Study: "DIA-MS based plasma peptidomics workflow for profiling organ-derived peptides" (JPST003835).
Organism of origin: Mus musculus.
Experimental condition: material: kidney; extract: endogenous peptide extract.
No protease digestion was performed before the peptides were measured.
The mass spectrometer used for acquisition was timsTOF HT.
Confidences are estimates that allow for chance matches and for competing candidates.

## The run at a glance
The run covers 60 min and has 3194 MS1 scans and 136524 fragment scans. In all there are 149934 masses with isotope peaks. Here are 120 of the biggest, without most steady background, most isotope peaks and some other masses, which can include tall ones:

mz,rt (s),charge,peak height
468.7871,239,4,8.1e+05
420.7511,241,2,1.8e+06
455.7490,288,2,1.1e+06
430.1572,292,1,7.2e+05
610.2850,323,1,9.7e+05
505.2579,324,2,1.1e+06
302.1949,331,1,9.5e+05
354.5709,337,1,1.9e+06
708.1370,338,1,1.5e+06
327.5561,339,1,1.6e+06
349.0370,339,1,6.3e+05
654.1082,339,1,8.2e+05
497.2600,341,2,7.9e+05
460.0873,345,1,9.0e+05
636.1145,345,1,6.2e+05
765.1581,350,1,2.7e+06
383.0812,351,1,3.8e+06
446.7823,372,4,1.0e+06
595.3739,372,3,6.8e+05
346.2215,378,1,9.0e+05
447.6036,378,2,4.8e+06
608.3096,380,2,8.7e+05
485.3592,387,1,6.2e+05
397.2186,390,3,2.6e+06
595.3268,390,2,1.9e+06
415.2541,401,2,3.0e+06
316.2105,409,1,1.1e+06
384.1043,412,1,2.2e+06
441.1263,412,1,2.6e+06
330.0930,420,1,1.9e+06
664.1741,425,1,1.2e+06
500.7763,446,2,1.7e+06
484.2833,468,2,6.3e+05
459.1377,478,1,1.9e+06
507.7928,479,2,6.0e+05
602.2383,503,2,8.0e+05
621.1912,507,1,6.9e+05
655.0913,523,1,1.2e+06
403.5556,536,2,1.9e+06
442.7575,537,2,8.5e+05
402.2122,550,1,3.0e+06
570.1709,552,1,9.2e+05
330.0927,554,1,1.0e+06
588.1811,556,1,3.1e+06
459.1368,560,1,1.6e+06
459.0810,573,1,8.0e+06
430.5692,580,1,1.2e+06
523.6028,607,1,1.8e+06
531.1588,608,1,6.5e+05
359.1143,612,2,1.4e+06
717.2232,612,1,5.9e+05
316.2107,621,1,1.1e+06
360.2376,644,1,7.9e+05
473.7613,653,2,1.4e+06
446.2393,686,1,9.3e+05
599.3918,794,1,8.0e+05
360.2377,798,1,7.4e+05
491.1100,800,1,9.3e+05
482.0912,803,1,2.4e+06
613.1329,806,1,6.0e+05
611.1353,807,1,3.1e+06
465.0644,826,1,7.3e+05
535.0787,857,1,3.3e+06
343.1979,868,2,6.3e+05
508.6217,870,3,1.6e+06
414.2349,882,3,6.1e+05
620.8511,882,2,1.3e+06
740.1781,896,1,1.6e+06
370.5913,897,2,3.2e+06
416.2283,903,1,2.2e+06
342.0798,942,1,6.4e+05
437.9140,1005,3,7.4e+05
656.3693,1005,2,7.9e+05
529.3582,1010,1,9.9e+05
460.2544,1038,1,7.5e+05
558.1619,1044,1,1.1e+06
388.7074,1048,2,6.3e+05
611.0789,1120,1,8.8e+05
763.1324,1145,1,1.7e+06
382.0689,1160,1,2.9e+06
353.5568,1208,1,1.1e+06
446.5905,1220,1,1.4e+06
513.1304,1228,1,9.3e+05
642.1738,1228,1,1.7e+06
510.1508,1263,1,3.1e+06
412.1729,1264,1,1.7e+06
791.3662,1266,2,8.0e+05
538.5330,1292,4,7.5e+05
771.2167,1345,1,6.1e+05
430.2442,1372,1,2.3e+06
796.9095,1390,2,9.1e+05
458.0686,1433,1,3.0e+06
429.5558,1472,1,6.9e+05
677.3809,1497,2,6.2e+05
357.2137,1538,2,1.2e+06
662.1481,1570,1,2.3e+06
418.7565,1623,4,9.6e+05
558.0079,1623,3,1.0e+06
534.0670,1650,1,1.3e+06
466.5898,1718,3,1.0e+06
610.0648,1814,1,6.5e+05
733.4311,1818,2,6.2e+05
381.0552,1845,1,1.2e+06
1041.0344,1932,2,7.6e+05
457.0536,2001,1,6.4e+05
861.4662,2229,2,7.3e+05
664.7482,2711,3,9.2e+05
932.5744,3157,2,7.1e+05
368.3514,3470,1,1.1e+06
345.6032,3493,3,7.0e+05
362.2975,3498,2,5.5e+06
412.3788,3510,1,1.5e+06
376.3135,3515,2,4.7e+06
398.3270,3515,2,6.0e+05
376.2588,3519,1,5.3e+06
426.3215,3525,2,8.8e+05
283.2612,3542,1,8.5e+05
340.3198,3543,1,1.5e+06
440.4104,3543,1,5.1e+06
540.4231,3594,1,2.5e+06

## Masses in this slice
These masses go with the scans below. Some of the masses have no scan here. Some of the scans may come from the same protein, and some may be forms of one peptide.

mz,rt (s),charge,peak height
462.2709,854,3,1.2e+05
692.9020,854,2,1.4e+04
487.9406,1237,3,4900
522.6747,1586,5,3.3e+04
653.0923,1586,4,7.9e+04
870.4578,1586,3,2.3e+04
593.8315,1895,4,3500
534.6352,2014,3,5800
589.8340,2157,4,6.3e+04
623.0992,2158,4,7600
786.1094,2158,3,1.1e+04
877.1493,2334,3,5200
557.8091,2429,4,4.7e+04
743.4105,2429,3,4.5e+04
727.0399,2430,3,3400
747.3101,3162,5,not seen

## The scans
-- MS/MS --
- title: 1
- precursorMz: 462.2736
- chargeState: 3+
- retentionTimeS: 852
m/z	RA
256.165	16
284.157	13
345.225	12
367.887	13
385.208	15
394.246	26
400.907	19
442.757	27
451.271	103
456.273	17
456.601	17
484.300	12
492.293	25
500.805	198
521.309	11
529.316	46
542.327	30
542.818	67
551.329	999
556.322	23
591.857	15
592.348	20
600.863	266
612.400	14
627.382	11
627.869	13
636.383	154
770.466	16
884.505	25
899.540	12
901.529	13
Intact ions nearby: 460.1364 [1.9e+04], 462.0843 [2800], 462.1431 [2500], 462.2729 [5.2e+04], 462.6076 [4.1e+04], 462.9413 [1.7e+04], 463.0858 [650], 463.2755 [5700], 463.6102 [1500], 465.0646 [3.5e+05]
Interpretation: [Acetyl]-AAVTVNSAKRGLR - near certain, 99%
From: 5-formyltetrahydrofolate cyclo-ligase (Mthfs, Q9D110)
What each peak is:
- a3, 256.165
- b3, 284.157
- y3, 345.225
- y10^3, 367.887
- b4, 385.208
- y7^2, 394.246
- y8-NH3^2, 442.757
- y8^2, 451.271
- p-H2O^3, 456.273
- p-NH3^3, 456.601
- y4-NH3, 484.300
- y9-NH3^2, 492.293
- y9^2, 500.805
- y10-H2O^2, 542.327
- y10-NH3^2, 542.818
- y10^2, 551.329
- y11-H2O^2, 591.857
- y11-NH3^2, 592.348
- y11^2, 600.863
- y5-NH3, 612.400
- y12-H2O^2, 627.382
- y12-NH3^2, 627.869
- y12^2, 636.383
- y7-NH3, 770.466
- y8-NH3, 884.505
- y8, 901.529

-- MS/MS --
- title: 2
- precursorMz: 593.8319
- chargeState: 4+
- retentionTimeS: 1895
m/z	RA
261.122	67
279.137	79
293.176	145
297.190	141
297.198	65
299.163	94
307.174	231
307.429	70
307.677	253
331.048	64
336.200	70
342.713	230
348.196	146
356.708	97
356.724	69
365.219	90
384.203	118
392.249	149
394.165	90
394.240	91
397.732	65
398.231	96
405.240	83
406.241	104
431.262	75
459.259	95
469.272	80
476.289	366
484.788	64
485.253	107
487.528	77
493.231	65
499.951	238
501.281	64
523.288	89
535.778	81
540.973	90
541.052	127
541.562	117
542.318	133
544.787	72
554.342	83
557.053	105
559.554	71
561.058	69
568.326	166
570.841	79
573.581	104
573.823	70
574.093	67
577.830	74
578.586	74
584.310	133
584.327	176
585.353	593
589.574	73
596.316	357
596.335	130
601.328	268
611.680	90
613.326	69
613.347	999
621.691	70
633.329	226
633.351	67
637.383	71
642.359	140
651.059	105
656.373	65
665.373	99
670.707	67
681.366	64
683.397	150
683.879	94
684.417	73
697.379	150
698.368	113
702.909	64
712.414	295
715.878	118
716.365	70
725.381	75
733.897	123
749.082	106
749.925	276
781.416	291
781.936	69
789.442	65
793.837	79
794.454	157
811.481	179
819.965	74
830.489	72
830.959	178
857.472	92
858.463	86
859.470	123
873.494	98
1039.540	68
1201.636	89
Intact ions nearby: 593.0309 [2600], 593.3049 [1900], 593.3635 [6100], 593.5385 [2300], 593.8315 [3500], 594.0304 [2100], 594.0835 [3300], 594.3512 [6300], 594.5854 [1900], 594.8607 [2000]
Interpretation: KTFVHVVPAKPEGTFKLVDM[Oxidation]L - near certain, 99%
From: Large ribosomal subunit protein bL27m (Mrpl27, Q99N92)
What each peak is:
- y2, 279.137
- internal PAK, 297.190
- b5^2, 307.174
- internal VHV, 336.200
- b6-NH3^2, 348.196
- b6^2, 356.708
- internal FVH, 384.203
- y3, 394.165
- b7-NH3^2, 397.732
- b7^2, 406.241
- b4-NH3, 459.259
- b4, 476.289
- internal TFVH, 485.253
- y4, 493.231
- internal PAKPE, 523.288
- y5-CH4SO, 542.318
- b10^2, 554.342
- p-CH4SO^4, 577.830
- a5, 585.353
- p-NH3^4, 589.574
- b5-NH3, 596.316
- y11-CH4SO^2, 601.328
- b5, 613.347
- y11^2, 633.329
- y12-CH4SO^2, 665.373
- a6, 684.417
- y12^2, 697.379
- b6, 712.414
- y14^2, 781.416
- b7-NH3, 794.454
- b7, 811.481
- b15^2, 819.965
- y15^2, 830.959
- y9, 1039.540

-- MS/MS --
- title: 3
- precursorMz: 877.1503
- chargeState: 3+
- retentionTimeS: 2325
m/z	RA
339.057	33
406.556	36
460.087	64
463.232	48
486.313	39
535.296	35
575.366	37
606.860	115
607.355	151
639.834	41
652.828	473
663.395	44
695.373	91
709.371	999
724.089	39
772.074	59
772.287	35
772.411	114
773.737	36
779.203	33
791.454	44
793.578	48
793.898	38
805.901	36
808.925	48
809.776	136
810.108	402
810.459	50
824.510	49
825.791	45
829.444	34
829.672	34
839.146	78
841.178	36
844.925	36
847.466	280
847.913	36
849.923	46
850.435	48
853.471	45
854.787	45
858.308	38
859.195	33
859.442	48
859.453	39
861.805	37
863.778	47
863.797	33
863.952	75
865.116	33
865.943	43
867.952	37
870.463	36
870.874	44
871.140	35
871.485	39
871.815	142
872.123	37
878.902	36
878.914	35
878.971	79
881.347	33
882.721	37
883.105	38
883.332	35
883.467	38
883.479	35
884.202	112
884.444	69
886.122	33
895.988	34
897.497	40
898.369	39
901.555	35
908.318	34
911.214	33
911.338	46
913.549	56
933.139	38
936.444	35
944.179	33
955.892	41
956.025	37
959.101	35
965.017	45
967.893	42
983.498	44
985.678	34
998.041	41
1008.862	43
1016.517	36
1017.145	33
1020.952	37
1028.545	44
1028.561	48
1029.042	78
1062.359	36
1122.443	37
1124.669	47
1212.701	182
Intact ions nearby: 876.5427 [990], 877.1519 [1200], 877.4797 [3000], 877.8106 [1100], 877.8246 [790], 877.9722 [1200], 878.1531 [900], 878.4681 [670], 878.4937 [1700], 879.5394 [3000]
Interpretation: GSHGARLLYPDHIPTTPLQKMLLA - toss-up, 60%
From: Ubiquinone biosynthesis protein COQ4 homolog, mitochondrial (Coq4, Q8BGB8), if the peptide is right
What each peak is:
- internal PDHI, 463.232
- internal KMLL, 486.313
- y5, 575.366
- y11^2, 606.860
- b12^2, 652.828
- y12^2, 663.395
- b13^2, 709.371
- y15-NH3^2, 829.444
- b16-NH3^2, 850.435
- p-H2O^3, 871.140
- p-NH3^3, 871.485
- y8, 913.549
- y11, 1212.701

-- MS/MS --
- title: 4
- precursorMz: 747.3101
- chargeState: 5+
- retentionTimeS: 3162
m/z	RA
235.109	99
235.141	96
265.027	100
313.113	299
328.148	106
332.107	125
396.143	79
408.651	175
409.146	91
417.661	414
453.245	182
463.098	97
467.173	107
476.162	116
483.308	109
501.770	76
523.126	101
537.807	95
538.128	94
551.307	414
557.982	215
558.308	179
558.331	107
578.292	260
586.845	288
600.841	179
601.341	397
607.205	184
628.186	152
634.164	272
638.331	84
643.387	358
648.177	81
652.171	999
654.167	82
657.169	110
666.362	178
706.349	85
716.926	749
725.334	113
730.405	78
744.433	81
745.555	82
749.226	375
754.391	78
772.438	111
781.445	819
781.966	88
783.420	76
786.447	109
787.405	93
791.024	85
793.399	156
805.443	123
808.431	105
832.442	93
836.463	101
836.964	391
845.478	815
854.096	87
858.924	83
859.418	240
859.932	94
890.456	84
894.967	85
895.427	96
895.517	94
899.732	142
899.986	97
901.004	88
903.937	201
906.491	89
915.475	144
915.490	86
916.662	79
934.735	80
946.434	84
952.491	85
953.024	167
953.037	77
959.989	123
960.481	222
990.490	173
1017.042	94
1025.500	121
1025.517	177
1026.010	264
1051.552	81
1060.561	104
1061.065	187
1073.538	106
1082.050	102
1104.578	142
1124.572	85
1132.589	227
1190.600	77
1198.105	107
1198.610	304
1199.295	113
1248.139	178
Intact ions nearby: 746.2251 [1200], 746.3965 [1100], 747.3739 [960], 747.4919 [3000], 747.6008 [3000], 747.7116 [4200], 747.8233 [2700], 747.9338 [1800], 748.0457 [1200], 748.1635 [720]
Interpretation: none found

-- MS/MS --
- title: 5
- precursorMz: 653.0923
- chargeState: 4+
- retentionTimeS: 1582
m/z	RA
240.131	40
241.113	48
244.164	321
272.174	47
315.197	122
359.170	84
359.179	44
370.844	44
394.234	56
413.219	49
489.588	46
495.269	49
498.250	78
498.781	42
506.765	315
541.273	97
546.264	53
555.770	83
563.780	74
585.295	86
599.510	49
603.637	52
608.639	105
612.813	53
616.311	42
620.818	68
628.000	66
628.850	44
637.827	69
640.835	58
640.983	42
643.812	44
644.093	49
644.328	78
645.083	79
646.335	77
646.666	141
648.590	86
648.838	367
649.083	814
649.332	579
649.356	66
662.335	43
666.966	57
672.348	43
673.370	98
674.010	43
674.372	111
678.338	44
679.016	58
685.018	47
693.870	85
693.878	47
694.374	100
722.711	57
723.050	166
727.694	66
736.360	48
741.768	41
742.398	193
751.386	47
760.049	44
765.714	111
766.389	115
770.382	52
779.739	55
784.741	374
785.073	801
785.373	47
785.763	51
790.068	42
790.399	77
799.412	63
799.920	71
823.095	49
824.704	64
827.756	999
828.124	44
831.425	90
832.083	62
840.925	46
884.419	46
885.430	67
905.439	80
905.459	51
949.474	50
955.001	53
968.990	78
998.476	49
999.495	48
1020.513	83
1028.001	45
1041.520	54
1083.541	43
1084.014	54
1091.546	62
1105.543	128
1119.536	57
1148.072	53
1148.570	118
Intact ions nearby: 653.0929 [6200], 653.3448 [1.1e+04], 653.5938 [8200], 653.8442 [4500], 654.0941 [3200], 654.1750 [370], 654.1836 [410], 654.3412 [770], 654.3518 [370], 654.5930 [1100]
Interpretation: KEWLRSPDNPMNQRALPFNAPK - near certain, 99%
From: Coiled-coil domain-containing protein 124 (Ccdc124, Q9D8X2)
What each peak is:
- b2-H2O, 240.131
- b2-NH3, 241.113
- y2, 244.164
- y3, 315.197
- internal PFN, 359.170
- y13^3, 495.269
- b8-NH3^2, 498.250
- y9-NH3^2, 498.781
- b8^2, 506.765
- b9^2, 563.780
- b15^3, 608.639
- b16^3, 646.335
- b16^3 M+1, 646.666
- p-H2O^4, 648.590
- p-NH3^4, 648.838
- p-NH3^4 M+1, 649.083
- p-NH3^4 M+2, 649.332
- y6, 673.370
- y18^3, 685.018
- y12^2, 693.870
- y12^2 M+1, 694.374
- y19^3, 722.711
- b18^3, 727.694
- y13^2, 742.398
- b19^3, 765.714
- y20^3, 784.741
- y20^3 M+1, 785.073
- y14^2, 799.412
- y14^2 M+1, 799.920
- y21^3, 827.756
- y16^2, 905.459
- b16^2, 968.990
- b19^2, 1148.072
- b19^2 M+1, 1148.570

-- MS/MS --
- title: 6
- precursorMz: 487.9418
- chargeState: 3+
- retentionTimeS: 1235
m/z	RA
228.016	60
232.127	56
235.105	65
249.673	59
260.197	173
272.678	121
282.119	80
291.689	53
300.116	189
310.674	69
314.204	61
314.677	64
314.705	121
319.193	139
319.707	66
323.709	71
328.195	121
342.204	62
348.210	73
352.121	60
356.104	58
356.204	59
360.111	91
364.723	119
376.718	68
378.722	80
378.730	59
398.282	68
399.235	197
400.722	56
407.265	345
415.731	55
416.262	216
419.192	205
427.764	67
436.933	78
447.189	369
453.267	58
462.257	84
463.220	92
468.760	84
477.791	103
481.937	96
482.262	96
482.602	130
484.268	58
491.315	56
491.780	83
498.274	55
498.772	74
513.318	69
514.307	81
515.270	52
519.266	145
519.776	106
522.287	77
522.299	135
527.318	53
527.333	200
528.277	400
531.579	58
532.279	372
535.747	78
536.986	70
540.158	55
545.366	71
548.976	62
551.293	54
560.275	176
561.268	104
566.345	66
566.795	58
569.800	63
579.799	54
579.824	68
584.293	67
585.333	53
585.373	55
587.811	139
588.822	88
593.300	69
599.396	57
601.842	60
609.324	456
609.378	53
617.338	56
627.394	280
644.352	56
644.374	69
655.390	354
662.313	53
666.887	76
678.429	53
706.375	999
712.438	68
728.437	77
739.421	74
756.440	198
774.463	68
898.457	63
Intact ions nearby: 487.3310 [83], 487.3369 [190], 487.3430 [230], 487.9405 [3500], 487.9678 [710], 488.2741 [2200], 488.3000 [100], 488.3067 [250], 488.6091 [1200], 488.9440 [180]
Interpretation: [Acetyl]-SLRKQTPSDFLK - near certain, 99%
From: U6 snRNA-associated Sm-like protein LSm6 (Lsm6, P62313)
What each peak is:
- y2, 260.197
- b5-H2O^2, 319.193
- b5^2, 328.195
- b6^2, 378.722
- b3, 399.235
- y3, 407.265
- internal PSDF, 447.189
- b8-NH3^2, 462.257
- internal SDFL, 463.220
- p-H2O^3, 481.937
- p-NH3^3, 482.262
- internal RKQT, 514.307
- b9-H2O^2, 519.266
- y4, 522.287
- b4, 527.333
- b9^2, 528.277
- internal PSDFL, 560.275
- b10-NH3^2, 593.300
- y5, 609.324
- a5, 627.394
- b5, 655.390
- y11^2, 666.887
- y6, 706.375
- a6, 728.437
- b6, 756.440

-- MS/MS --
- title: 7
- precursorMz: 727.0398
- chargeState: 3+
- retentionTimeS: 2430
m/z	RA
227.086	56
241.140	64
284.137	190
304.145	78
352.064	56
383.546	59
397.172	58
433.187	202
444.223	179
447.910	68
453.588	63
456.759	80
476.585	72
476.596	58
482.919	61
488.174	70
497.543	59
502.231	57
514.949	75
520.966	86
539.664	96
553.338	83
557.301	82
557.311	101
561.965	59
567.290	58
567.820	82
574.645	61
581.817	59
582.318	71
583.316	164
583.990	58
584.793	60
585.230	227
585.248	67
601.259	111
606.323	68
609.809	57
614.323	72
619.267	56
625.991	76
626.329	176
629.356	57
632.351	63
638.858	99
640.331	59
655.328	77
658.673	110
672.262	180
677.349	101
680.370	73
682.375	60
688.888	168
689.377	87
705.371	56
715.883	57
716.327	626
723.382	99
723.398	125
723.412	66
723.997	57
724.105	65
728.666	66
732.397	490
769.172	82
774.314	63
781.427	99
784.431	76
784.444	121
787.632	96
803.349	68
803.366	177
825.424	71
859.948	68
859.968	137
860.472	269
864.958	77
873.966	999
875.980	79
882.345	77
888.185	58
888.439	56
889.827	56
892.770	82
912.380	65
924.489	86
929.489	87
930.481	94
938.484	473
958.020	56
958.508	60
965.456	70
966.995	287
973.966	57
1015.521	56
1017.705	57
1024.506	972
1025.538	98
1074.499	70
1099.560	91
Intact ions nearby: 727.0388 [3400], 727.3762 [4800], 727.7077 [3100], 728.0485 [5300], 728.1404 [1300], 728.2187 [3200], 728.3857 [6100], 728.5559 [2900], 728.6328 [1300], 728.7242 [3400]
Interpretation: KSPMINLKYSLTSPWEGDL - near certain, 99%
From: N-acetyltransferase family 8 member 7 (Nat8f7, E0CYR6)
What each peak is:
- internal PW, 284.137
- y3, 304.145
- y4, 433.187
- b4, 444.223
- internal WEGD, 488.174
- b5, 557.311
- b10^2, 581.817
- b10^2 M+1, 582.318
- internal PWEGD, 585.230
- y5-H2O, 601.259
- y5, 619.267
- b11-H2O^2, 629.356
- y17^3, 655.328
- b12-NH3^2, 680.370
- b12^2, 688.888
- y6, 716.327
- b13-H2O^2, 723.398
- b13^2, 732.397
- b7, 784.444
- y7, 803.349
- y15-NH3^2, 859.948
- b15-H2O^2, 864.958
- b15^2, 873.966
- b16-H2O^2, 929.489
- b16^2, 938.484
- b17^2, 966.995
- y17-NH3^2, 973.966
- b18-H2O^2, 1015.521
- b18^2, 1024.506

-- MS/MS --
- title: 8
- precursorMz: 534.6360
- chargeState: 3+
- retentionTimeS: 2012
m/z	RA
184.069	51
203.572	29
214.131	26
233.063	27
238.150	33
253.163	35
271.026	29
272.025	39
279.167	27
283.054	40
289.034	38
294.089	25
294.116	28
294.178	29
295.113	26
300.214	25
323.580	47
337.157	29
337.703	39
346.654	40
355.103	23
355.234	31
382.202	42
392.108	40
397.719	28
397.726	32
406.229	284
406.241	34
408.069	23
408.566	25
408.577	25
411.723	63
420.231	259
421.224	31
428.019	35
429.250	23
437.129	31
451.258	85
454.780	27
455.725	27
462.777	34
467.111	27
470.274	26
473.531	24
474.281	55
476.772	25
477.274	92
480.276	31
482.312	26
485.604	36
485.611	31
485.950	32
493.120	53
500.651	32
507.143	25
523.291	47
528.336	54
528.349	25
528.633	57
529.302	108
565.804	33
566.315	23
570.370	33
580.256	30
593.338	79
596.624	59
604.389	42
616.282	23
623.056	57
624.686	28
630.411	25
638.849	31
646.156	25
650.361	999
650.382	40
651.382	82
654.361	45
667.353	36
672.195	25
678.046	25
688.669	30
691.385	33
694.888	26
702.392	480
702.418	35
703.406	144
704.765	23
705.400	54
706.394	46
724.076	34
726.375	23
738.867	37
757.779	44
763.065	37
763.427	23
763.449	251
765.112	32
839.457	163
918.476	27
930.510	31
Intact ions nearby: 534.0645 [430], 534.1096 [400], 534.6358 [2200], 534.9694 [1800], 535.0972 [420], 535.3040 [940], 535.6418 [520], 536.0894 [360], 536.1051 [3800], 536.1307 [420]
Interpretation: GRIFLDHIGGTRLF - near certain, 99%
From: Protein yippee-like 5 (Ypel5, P62700)
What each peak is:
- b2, 214.131
- y2, 279.167
- b7-NH3^2, 411.723
- b7^2, 420.231
- b4, 474.281
- b8^2, 476.772
- p-H2O^3, 528.633
- y5, 593.338
- y6, 650.361
- y12^2, 694.888
- b6, 702.392
- y7, 763.449
- b7, 839.457

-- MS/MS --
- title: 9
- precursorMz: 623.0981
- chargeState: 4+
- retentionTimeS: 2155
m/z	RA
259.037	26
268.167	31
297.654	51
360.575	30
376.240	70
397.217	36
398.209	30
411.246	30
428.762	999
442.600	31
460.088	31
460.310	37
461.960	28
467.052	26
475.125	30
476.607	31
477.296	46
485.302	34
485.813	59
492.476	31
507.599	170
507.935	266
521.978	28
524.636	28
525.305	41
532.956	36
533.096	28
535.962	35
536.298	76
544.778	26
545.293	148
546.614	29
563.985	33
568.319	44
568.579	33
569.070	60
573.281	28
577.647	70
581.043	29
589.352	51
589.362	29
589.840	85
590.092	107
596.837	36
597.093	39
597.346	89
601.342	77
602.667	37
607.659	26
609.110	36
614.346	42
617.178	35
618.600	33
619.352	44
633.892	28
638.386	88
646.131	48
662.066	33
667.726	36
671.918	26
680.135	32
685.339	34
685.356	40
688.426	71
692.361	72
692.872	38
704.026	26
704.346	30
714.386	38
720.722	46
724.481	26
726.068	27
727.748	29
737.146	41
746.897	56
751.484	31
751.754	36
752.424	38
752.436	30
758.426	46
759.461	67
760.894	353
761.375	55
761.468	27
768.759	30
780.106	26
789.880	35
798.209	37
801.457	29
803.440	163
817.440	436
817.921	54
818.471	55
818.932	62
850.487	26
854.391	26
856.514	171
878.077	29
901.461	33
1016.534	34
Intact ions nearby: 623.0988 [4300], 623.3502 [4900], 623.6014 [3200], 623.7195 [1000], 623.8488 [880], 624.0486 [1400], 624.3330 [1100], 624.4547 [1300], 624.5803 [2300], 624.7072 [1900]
Interpretation: GKEQELLEAARTGHLPAVEKLLS - very likely, 90%
From: Ankyrin repeat and SAM domain-containing protein 1A (Anks1a, P59672)
What each peak is:
- internal PAV, 268.167
- y8^2, 428.762
- y4, 460.310
- y9^2, 485.302
- b14^3, 507.599
- b14^3 M+1, 507.935
- internal PAVEK, 525.305
- b15^3, 545.293
- b16^3, 577.647
- y5, 589.352
- p-H2O^4, 618.600
- internal PAVEKL, 638.386
- b6, 685.356
- y6, 688.426
- b13^2, 692.361
- y7, 759.461
- b14^2, 760.894
- y21^3, 768.759
- b15^2, 817.440
- y8, 856.514

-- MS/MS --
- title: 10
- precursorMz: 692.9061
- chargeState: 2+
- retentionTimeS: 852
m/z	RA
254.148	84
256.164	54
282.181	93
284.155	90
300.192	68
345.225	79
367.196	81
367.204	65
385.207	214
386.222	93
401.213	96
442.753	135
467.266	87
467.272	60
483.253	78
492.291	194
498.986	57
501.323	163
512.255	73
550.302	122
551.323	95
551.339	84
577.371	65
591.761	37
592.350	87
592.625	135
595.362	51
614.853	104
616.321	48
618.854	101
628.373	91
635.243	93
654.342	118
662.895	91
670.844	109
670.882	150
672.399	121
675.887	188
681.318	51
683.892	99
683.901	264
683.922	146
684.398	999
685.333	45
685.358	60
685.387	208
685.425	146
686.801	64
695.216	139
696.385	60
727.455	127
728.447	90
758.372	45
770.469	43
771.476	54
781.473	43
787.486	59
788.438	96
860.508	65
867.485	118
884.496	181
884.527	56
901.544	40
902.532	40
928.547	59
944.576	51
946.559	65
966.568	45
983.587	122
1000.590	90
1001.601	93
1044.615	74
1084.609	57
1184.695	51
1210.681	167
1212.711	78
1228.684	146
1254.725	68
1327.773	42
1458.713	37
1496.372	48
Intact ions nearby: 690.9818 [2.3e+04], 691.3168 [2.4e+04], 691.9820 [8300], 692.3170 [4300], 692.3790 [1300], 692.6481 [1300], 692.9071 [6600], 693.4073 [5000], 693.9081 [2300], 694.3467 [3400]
Same neutral mass as scan 1, in a different charge state and at about the same time. Shared peaks include that scan's b3, b4, y3, y8 and y10^2.
Interpretation: [Acetyl]-AAVTVNSAKRGLR - near certain, 99%
From: 5-formyltetrahydrofolate cyclo-ligase (Mthfs, Q9D110)
What each peak is:
- a3, 256.164
- internal VTV-H2O, 282.181
- b3, 284.155
- internal VTV, 300.192
- y3, 345.225
- b4-H2O, 367.196
- b4, 385.207
- internal NSAK, 401.213
- b9^2, 442.753
- y9-NH3^2, 492.291
- y4, 501.323
- y10^2, 551.323
- y11-NH3^2, 592.350
- p-H2O^2, 683.901
- p-NH3^2, 684.398
- b7, 685.358
- y7-NH3, 770.469
- y7, 787.486
- b9, 884.496
- y8, 901.544
- y9-NH3, 983.587
- y9, 1000.590
- y9 M+1, 1001.601
- y10-NH3, 1084.609
- b12, 1210.681
- y12-NH3, 1254.725

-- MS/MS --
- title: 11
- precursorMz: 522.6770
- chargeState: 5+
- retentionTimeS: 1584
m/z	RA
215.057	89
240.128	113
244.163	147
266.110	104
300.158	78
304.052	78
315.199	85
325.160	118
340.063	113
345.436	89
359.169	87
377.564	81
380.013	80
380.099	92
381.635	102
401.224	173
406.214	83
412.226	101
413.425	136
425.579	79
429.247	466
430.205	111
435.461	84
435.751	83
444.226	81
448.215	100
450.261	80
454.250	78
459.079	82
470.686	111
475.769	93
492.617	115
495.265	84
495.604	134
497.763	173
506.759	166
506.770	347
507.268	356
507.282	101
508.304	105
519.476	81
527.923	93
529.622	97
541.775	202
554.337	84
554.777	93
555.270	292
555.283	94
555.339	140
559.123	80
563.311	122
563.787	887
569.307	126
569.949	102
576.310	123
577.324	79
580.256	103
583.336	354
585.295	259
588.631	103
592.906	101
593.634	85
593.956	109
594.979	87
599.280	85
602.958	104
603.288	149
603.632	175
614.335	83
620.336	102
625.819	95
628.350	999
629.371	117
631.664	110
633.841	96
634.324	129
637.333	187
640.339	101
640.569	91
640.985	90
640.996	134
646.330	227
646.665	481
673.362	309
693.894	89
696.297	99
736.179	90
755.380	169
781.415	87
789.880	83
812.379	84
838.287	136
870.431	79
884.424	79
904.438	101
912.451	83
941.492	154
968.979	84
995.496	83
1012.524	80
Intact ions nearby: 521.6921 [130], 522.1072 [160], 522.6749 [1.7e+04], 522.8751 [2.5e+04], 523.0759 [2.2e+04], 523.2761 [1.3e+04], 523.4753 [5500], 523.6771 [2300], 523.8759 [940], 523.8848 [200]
The same neutral mass as scan 5, in a different charge state and at about the same time. The peaks in common include that scan's b8^2, b9^2, b16^2, b16^3, y2, y3, y6 and y13^3.
Interpretation: KEWLRSPDNPMNQRALPFNAPK - very likely, 90%
From: Coiled-coil domain-containing protein 124 (Ccdc124, Q9D8X2)
What each peak is:
- y2, 244.163
- y3, 315.199
- internal PFN, 359.169
- y4-NH3, 412.226
- y4, 429.247
- internal PFNA, 430.205
- b3, 444.226
- y13^3, 495.265
- y13^3 M+1, 495.604
- b8-H2O^2, 497.763
- b8^2, 506.759
- b9-H2O^2, 554.777
- b9-NH3^2, 555.270
- b9-H2O^2 M+1, 555.283
- b9^2, 563.787
- y5, 576.310
- y11^2, 628.350
- b16^3, 646.330
- b16^3 M+1, 646.665
- y6, 673.362
- b13-H2O^2, 789.880
- b15^2, 912.451
- b16^2, 968.979
- b8-NH3, 995.496
- b8, 1012.524

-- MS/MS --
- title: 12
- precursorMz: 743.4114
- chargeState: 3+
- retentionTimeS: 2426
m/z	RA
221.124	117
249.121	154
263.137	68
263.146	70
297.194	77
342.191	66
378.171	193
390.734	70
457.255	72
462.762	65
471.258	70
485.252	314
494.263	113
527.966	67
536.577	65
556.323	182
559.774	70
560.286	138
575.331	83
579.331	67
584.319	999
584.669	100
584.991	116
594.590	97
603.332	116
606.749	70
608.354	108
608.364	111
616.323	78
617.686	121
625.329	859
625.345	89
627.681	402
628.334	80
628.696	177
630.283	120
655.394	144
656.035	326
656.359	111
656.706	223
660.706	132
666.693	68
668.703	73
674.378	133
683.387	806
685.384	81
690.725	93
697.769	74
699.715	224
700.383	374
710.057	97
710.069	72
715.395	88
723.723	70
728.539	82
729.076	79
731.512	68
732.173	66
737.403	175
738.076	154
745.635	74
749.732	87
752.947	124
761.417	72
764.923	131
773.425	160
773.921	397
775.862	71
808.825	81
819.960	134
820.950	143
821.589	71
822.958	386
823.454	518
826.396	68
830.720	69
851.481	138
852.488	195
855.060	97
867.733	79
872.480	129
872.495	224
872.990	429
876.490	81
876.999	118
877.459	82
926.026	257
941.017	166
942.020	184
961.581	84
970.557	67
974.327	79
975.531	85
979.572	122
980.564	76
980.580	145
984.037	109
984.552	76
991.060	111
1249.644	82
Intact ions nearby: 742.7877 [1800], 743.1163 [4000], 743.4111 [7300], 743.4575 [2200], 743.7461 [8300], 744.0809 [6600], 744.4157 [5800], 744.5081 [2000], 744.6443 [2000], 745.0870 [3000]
Interpretation: TFVHVVPAKPEGTFKLVDML - near certain, 99%
From: Large ribosomal subunit protein bL27m (Mrpl27, Q99N92)
What each peak is:
- a2, 221.124
- b2, 249.121
- y2, 263.146
- internal PAK, 297.194
- b6^2, 342.191
- y3, 378.171
- a4, 457.255
- b4, 485.252
- a5, 556.323
- b5, 584.319
- b11^2, 603.332
- y11-H2O^2, 616.323
- y11^2, 625.329
- y17^3, 627.681
- a6, 655.394
- y18^3, 660.706
- b6, 683.387
- p-H2O^3, 737.403
- y14-NH3^2, 764.923
- y14^2, 773.425
- b15^2, 819.960
- y15^2, 822.958
- y15^2 M+1, 823.454
- b8, 851.481
- y16^2, 872.495
- y16^2 M+1, 872.990
- b16^2, 876.490
- b16^2 M+1, 876.999
- b17^2, 926.026
- y17^2, 941.017
- b9-H2O, 961.581
- b9, 979.572
- b9 M+1, 980.580
- y11, 1249.644

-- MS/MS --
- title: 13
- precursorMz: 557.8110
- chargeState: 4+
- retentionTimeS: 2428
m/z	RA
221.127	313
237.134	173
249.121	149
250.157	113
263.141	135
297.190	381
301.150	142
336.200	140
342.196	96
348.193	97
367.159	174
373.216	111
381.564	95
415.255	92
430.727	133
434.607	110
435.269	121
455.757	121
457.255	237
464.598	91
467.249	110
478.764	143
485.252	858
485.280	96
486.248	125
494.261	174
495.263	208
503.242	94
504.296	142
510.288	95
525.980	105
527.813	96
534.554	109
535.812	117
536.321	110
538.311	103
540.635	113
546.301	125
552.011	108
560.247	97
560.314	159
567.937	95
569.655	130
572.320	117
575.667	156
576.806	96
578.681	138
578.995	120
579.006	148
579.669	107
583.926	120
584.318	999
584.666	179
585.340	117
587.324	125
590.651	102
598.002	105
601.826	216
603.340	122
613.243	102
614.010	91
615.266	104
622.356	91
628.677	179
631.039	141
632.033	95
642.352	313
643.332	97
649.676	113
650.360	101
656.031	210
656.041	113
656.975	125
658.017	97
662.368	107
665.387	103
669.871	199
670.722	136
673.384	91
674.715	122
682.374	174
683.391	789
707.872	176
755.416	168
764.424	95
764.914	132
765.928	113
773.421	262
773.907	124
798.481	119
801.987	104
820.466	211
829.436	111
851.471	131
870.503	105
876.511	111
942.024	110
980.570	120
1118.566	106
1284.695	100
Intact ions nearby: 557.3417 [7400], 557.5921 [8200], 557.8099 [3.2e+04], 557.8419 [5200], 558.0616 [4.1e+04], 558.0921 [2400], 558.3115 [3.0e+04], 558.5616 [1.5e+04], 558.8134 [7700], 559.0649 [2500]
The same neutral mass as scan 12, in a different charge state and at about the same time. Shared peaks include that scan's b4, b5, b6, b6^2, b8, b11^2, y2 and y14^2.
Interpretation: TFVHVVPAKPEGTFKLVDML - near certain, 99%
From: Large ribosomal subunit protein bL27m (Mrpl27, Q99N92)
What each peak is:
- a2, 221.127
- b2, 249.121
- y2, 263.141
- internal PAK, 297.190
- b6^2, 342.196
- b3, 348.193
- internal VHVV, 435.269
- a4, 457.255
- b4-H2O, 467.249
- b4, 485.252
- y5-H2O, 572.320
- y10^2, 576.806
- b5, 584.318
- b16^3, 584.666
- b11^2, 603.340
- b18^3, 656.031
- b6-H2O, 665.387
- b13^2, 682.374
- b6, 683.391
- y14-H2O^2, 764.424
- y14-NH3^2, 764.914
- y14^2, 773.421
- b8, 851.471
- b16^2, 876.511

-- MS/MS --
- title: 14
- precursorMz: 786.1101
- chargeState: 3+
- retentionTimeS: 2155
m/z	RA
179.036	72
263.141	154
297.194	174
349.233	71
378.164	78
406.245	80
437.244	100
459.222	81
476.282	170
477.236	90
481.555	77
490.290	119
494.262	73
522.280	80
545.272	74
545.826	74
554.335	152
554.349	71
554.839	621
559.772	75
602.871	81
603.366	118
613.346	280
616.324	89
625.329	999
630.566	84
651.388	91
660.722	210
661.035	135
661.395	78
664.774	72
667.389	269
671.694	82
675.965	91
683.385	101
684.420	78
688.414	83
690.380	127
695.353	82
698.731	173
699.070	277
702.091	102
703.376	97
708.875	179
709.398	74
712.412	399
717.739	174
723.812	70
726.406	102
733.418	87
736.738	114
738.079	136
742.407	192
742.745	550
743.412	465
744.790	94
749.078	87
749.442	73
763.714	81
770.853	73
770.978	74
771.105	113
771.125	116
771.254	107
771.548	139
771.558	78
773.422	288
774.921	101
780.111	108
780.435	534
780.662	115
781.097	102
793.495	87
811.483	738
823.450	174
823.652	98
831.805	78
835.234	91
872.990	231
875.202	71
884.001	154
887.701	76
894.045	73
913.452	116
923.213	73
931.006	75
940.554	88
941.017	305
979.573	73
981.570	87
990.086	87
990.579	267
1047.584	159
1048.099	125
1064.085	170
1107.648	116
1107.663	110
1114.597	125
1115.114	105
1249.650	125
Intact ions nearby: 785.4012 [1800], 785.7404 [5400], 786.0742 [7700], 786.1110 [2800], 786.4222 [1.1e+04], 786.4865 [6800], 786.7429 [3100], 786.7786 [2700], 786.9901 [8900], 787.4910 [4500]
Relative to scan 2, the neutral mass is about 15.99 Da lighter. Shared peaks include scan 2's b4, b5, b6, b7, b7^2 and b10^2. Shifted by that mass, divided by the ion's charge: scan 2's y2 to 263.141, y3 to 378.164, y4 to 477.236, y11^2 to 625.329, y14^2 to 773.422.
Interpretation: KTFVHVVPAKPEGTFKLVDML - near certain, 99%
From: Large ribosomal subunit protein bL27m (Mrpl27, Q99N92)
What each peak is:
- y2, 263.141
- internal PAK, 297.194
- y3, 378.164
- b7^2, 406.245
- y4-H2O, 459.222
- b4, 476.282
- y4, 477.236
- b9^2, 490.290
- b10-NH3^2, 545.826
- b10^2, 554.335
- b11^2, 602.871
- b5, 613.346
- y11-H2O^2, 616.324
- y11^2, 625.329
- b12^2, 667.389
- a6, 684.420
- b6, 712.412
- y20^3, 743.412
- y14^2, 773.422
- p-H2O^3, 780.111
- p-NH3^3, 780.435
- b7, 811.483
- b16^2, 884.001
- b17^2, 940.554
- y17^2, 941.017
- b9, 979.573
- b18-NH3^2, 981.570
- b18^2, 990.086
- b19^2, 1047.584
- y19^2, 1064.085
- b10, 1107.663
- y20^2, 1114.597
- y11, 1249.650

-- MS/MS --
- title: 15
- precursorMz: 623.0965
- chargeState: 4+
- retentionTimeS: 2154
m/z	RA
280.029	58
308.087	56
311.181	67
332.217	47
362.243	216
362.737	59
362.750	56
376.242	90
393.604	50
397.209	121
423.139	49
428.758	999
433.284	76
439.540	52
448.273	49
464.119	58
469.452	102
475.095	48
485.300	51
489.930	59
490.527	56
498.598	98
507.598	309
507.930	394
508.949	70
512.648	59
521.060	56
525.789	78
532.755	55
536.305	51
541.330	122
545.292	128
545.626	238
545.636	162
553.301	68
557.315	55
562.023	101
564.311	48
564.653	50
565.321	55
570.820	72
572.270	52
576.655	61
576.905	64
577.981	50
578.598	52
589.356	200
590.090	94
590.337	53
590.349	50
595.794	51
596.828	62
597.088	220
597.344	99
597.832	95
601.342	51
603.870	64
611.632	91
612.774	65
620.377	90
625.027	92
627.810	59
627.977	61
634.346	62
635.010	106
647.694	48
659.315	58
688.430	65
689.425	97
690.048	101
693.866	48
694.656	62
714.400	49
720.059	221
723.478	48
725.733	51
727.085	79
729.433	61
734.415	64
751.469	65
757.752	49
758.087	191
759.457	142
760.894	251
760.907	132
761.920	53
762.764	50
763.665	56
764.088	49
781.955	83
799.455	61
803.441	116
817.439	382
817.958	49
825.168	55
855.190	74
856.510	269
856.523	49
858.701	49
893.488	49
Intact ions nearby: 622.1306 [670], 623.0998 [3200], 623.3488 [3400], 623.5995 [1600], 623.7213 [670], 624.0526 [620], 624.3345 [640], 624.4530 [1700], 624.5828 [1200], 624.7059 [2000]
Same precursor as scan 9 and at about the same time. The peaks in common include that scan's b15^2, b15^3, y5, y6, y7, y8, y8^2 and y9^2.
Interpretation: GKEQELLEAARTGHLPAVEKLLS - near certain, 99%
From: Ankyrin repeat and SAM domain-containing protein 1A (Anks1a, P59672)
What each peak is:
- y3, 332.217
- internal PAVE, 397.209
- y8^2, 428.758
- y9^2, 485.300
- b14^3, 507.598
- b14^3 M+1, 507.930
- b15^3, 545.292
- b15^3 M+1, 545.626
- y16^3, 564.653
- b5, 572.270
- y5, 589.356
- b18^3, 634.346
- y6, 688.430
- b20^3, 720.059
- y20^3, 725.733
- b21^3, 757.752
- y7, 759.457
- b14^2, 760.894
- y15^2, 781.955
- b15^2, 817.439
- y8, 856.510

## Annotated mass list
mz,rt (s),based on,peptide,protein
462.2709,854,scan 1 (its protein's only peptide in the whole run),[Acetyl]-AAVTVNSAKRGLR,Mthfs (rests on one peptide)
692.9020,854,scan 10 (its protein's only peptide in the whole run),[Acetyl]-AAVTVNSAKRGLR,Mthfs (rests on one peptide)
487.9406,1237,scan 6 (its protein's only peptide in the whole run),[Acetyl]-SLRKQTPSDFLK,Lsm6 (rests on one peptide)
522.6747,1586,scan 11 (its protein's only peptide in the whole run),KEWLRSPDNPMNQRALPFNAPK,Ccdc124 (rests on one peptide)
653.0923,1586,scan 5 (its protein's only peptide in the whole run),KEWLRSPDNPMNQRALPFNAPK,Ccdc124 (rests on one peptide)
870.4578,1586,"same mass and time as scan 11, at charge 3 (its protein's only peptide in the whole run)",KEWLRSPDNPMNQRALPFNAPK,Ccdc124 (rests on one peptide)
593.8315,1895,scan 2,KTFVHVVPAKPEGTFKLVDM[Oxidation]L,Mrpl27
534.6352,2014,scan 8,GRIFLDHIGGTRLF,Ypel5
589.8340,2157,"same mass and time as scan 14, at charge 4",KTFVHVVPAKPEGTFKLVDML,Mrpl27
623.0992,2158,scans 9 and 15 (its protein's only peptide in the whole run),GKEQELLEAARTGHLPAVEKLLS,Anks1a (rests on one peptide)
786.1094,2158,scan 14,KTFVHVVPAKPEGTFKLVDML,Mrpl27
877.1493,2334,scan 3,GSHGARLLYPDHIPTTPLQKMLLA (uncertain),"Coq4, if the peptide is right"
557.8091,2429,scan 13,TFVHVVPAKPEGTFKLVDML,Mrpl27
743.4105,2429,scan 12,TFVHVVPAKPEGTFKLVDML,Mrpl27
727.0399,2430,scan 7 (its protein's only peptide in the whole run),KSPMINLKYSLTSPWEGDL,Nat8f7 (rests on one peptide)
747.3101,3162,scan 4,unlabelled,-

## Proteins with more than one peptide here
- Scans 2, 12, 13 and 14: 2 peptides of Large ribosomal subunit protein bL27m (Mrpl27, Q99N92). These scans cover residues 128-148 of its 148 residues.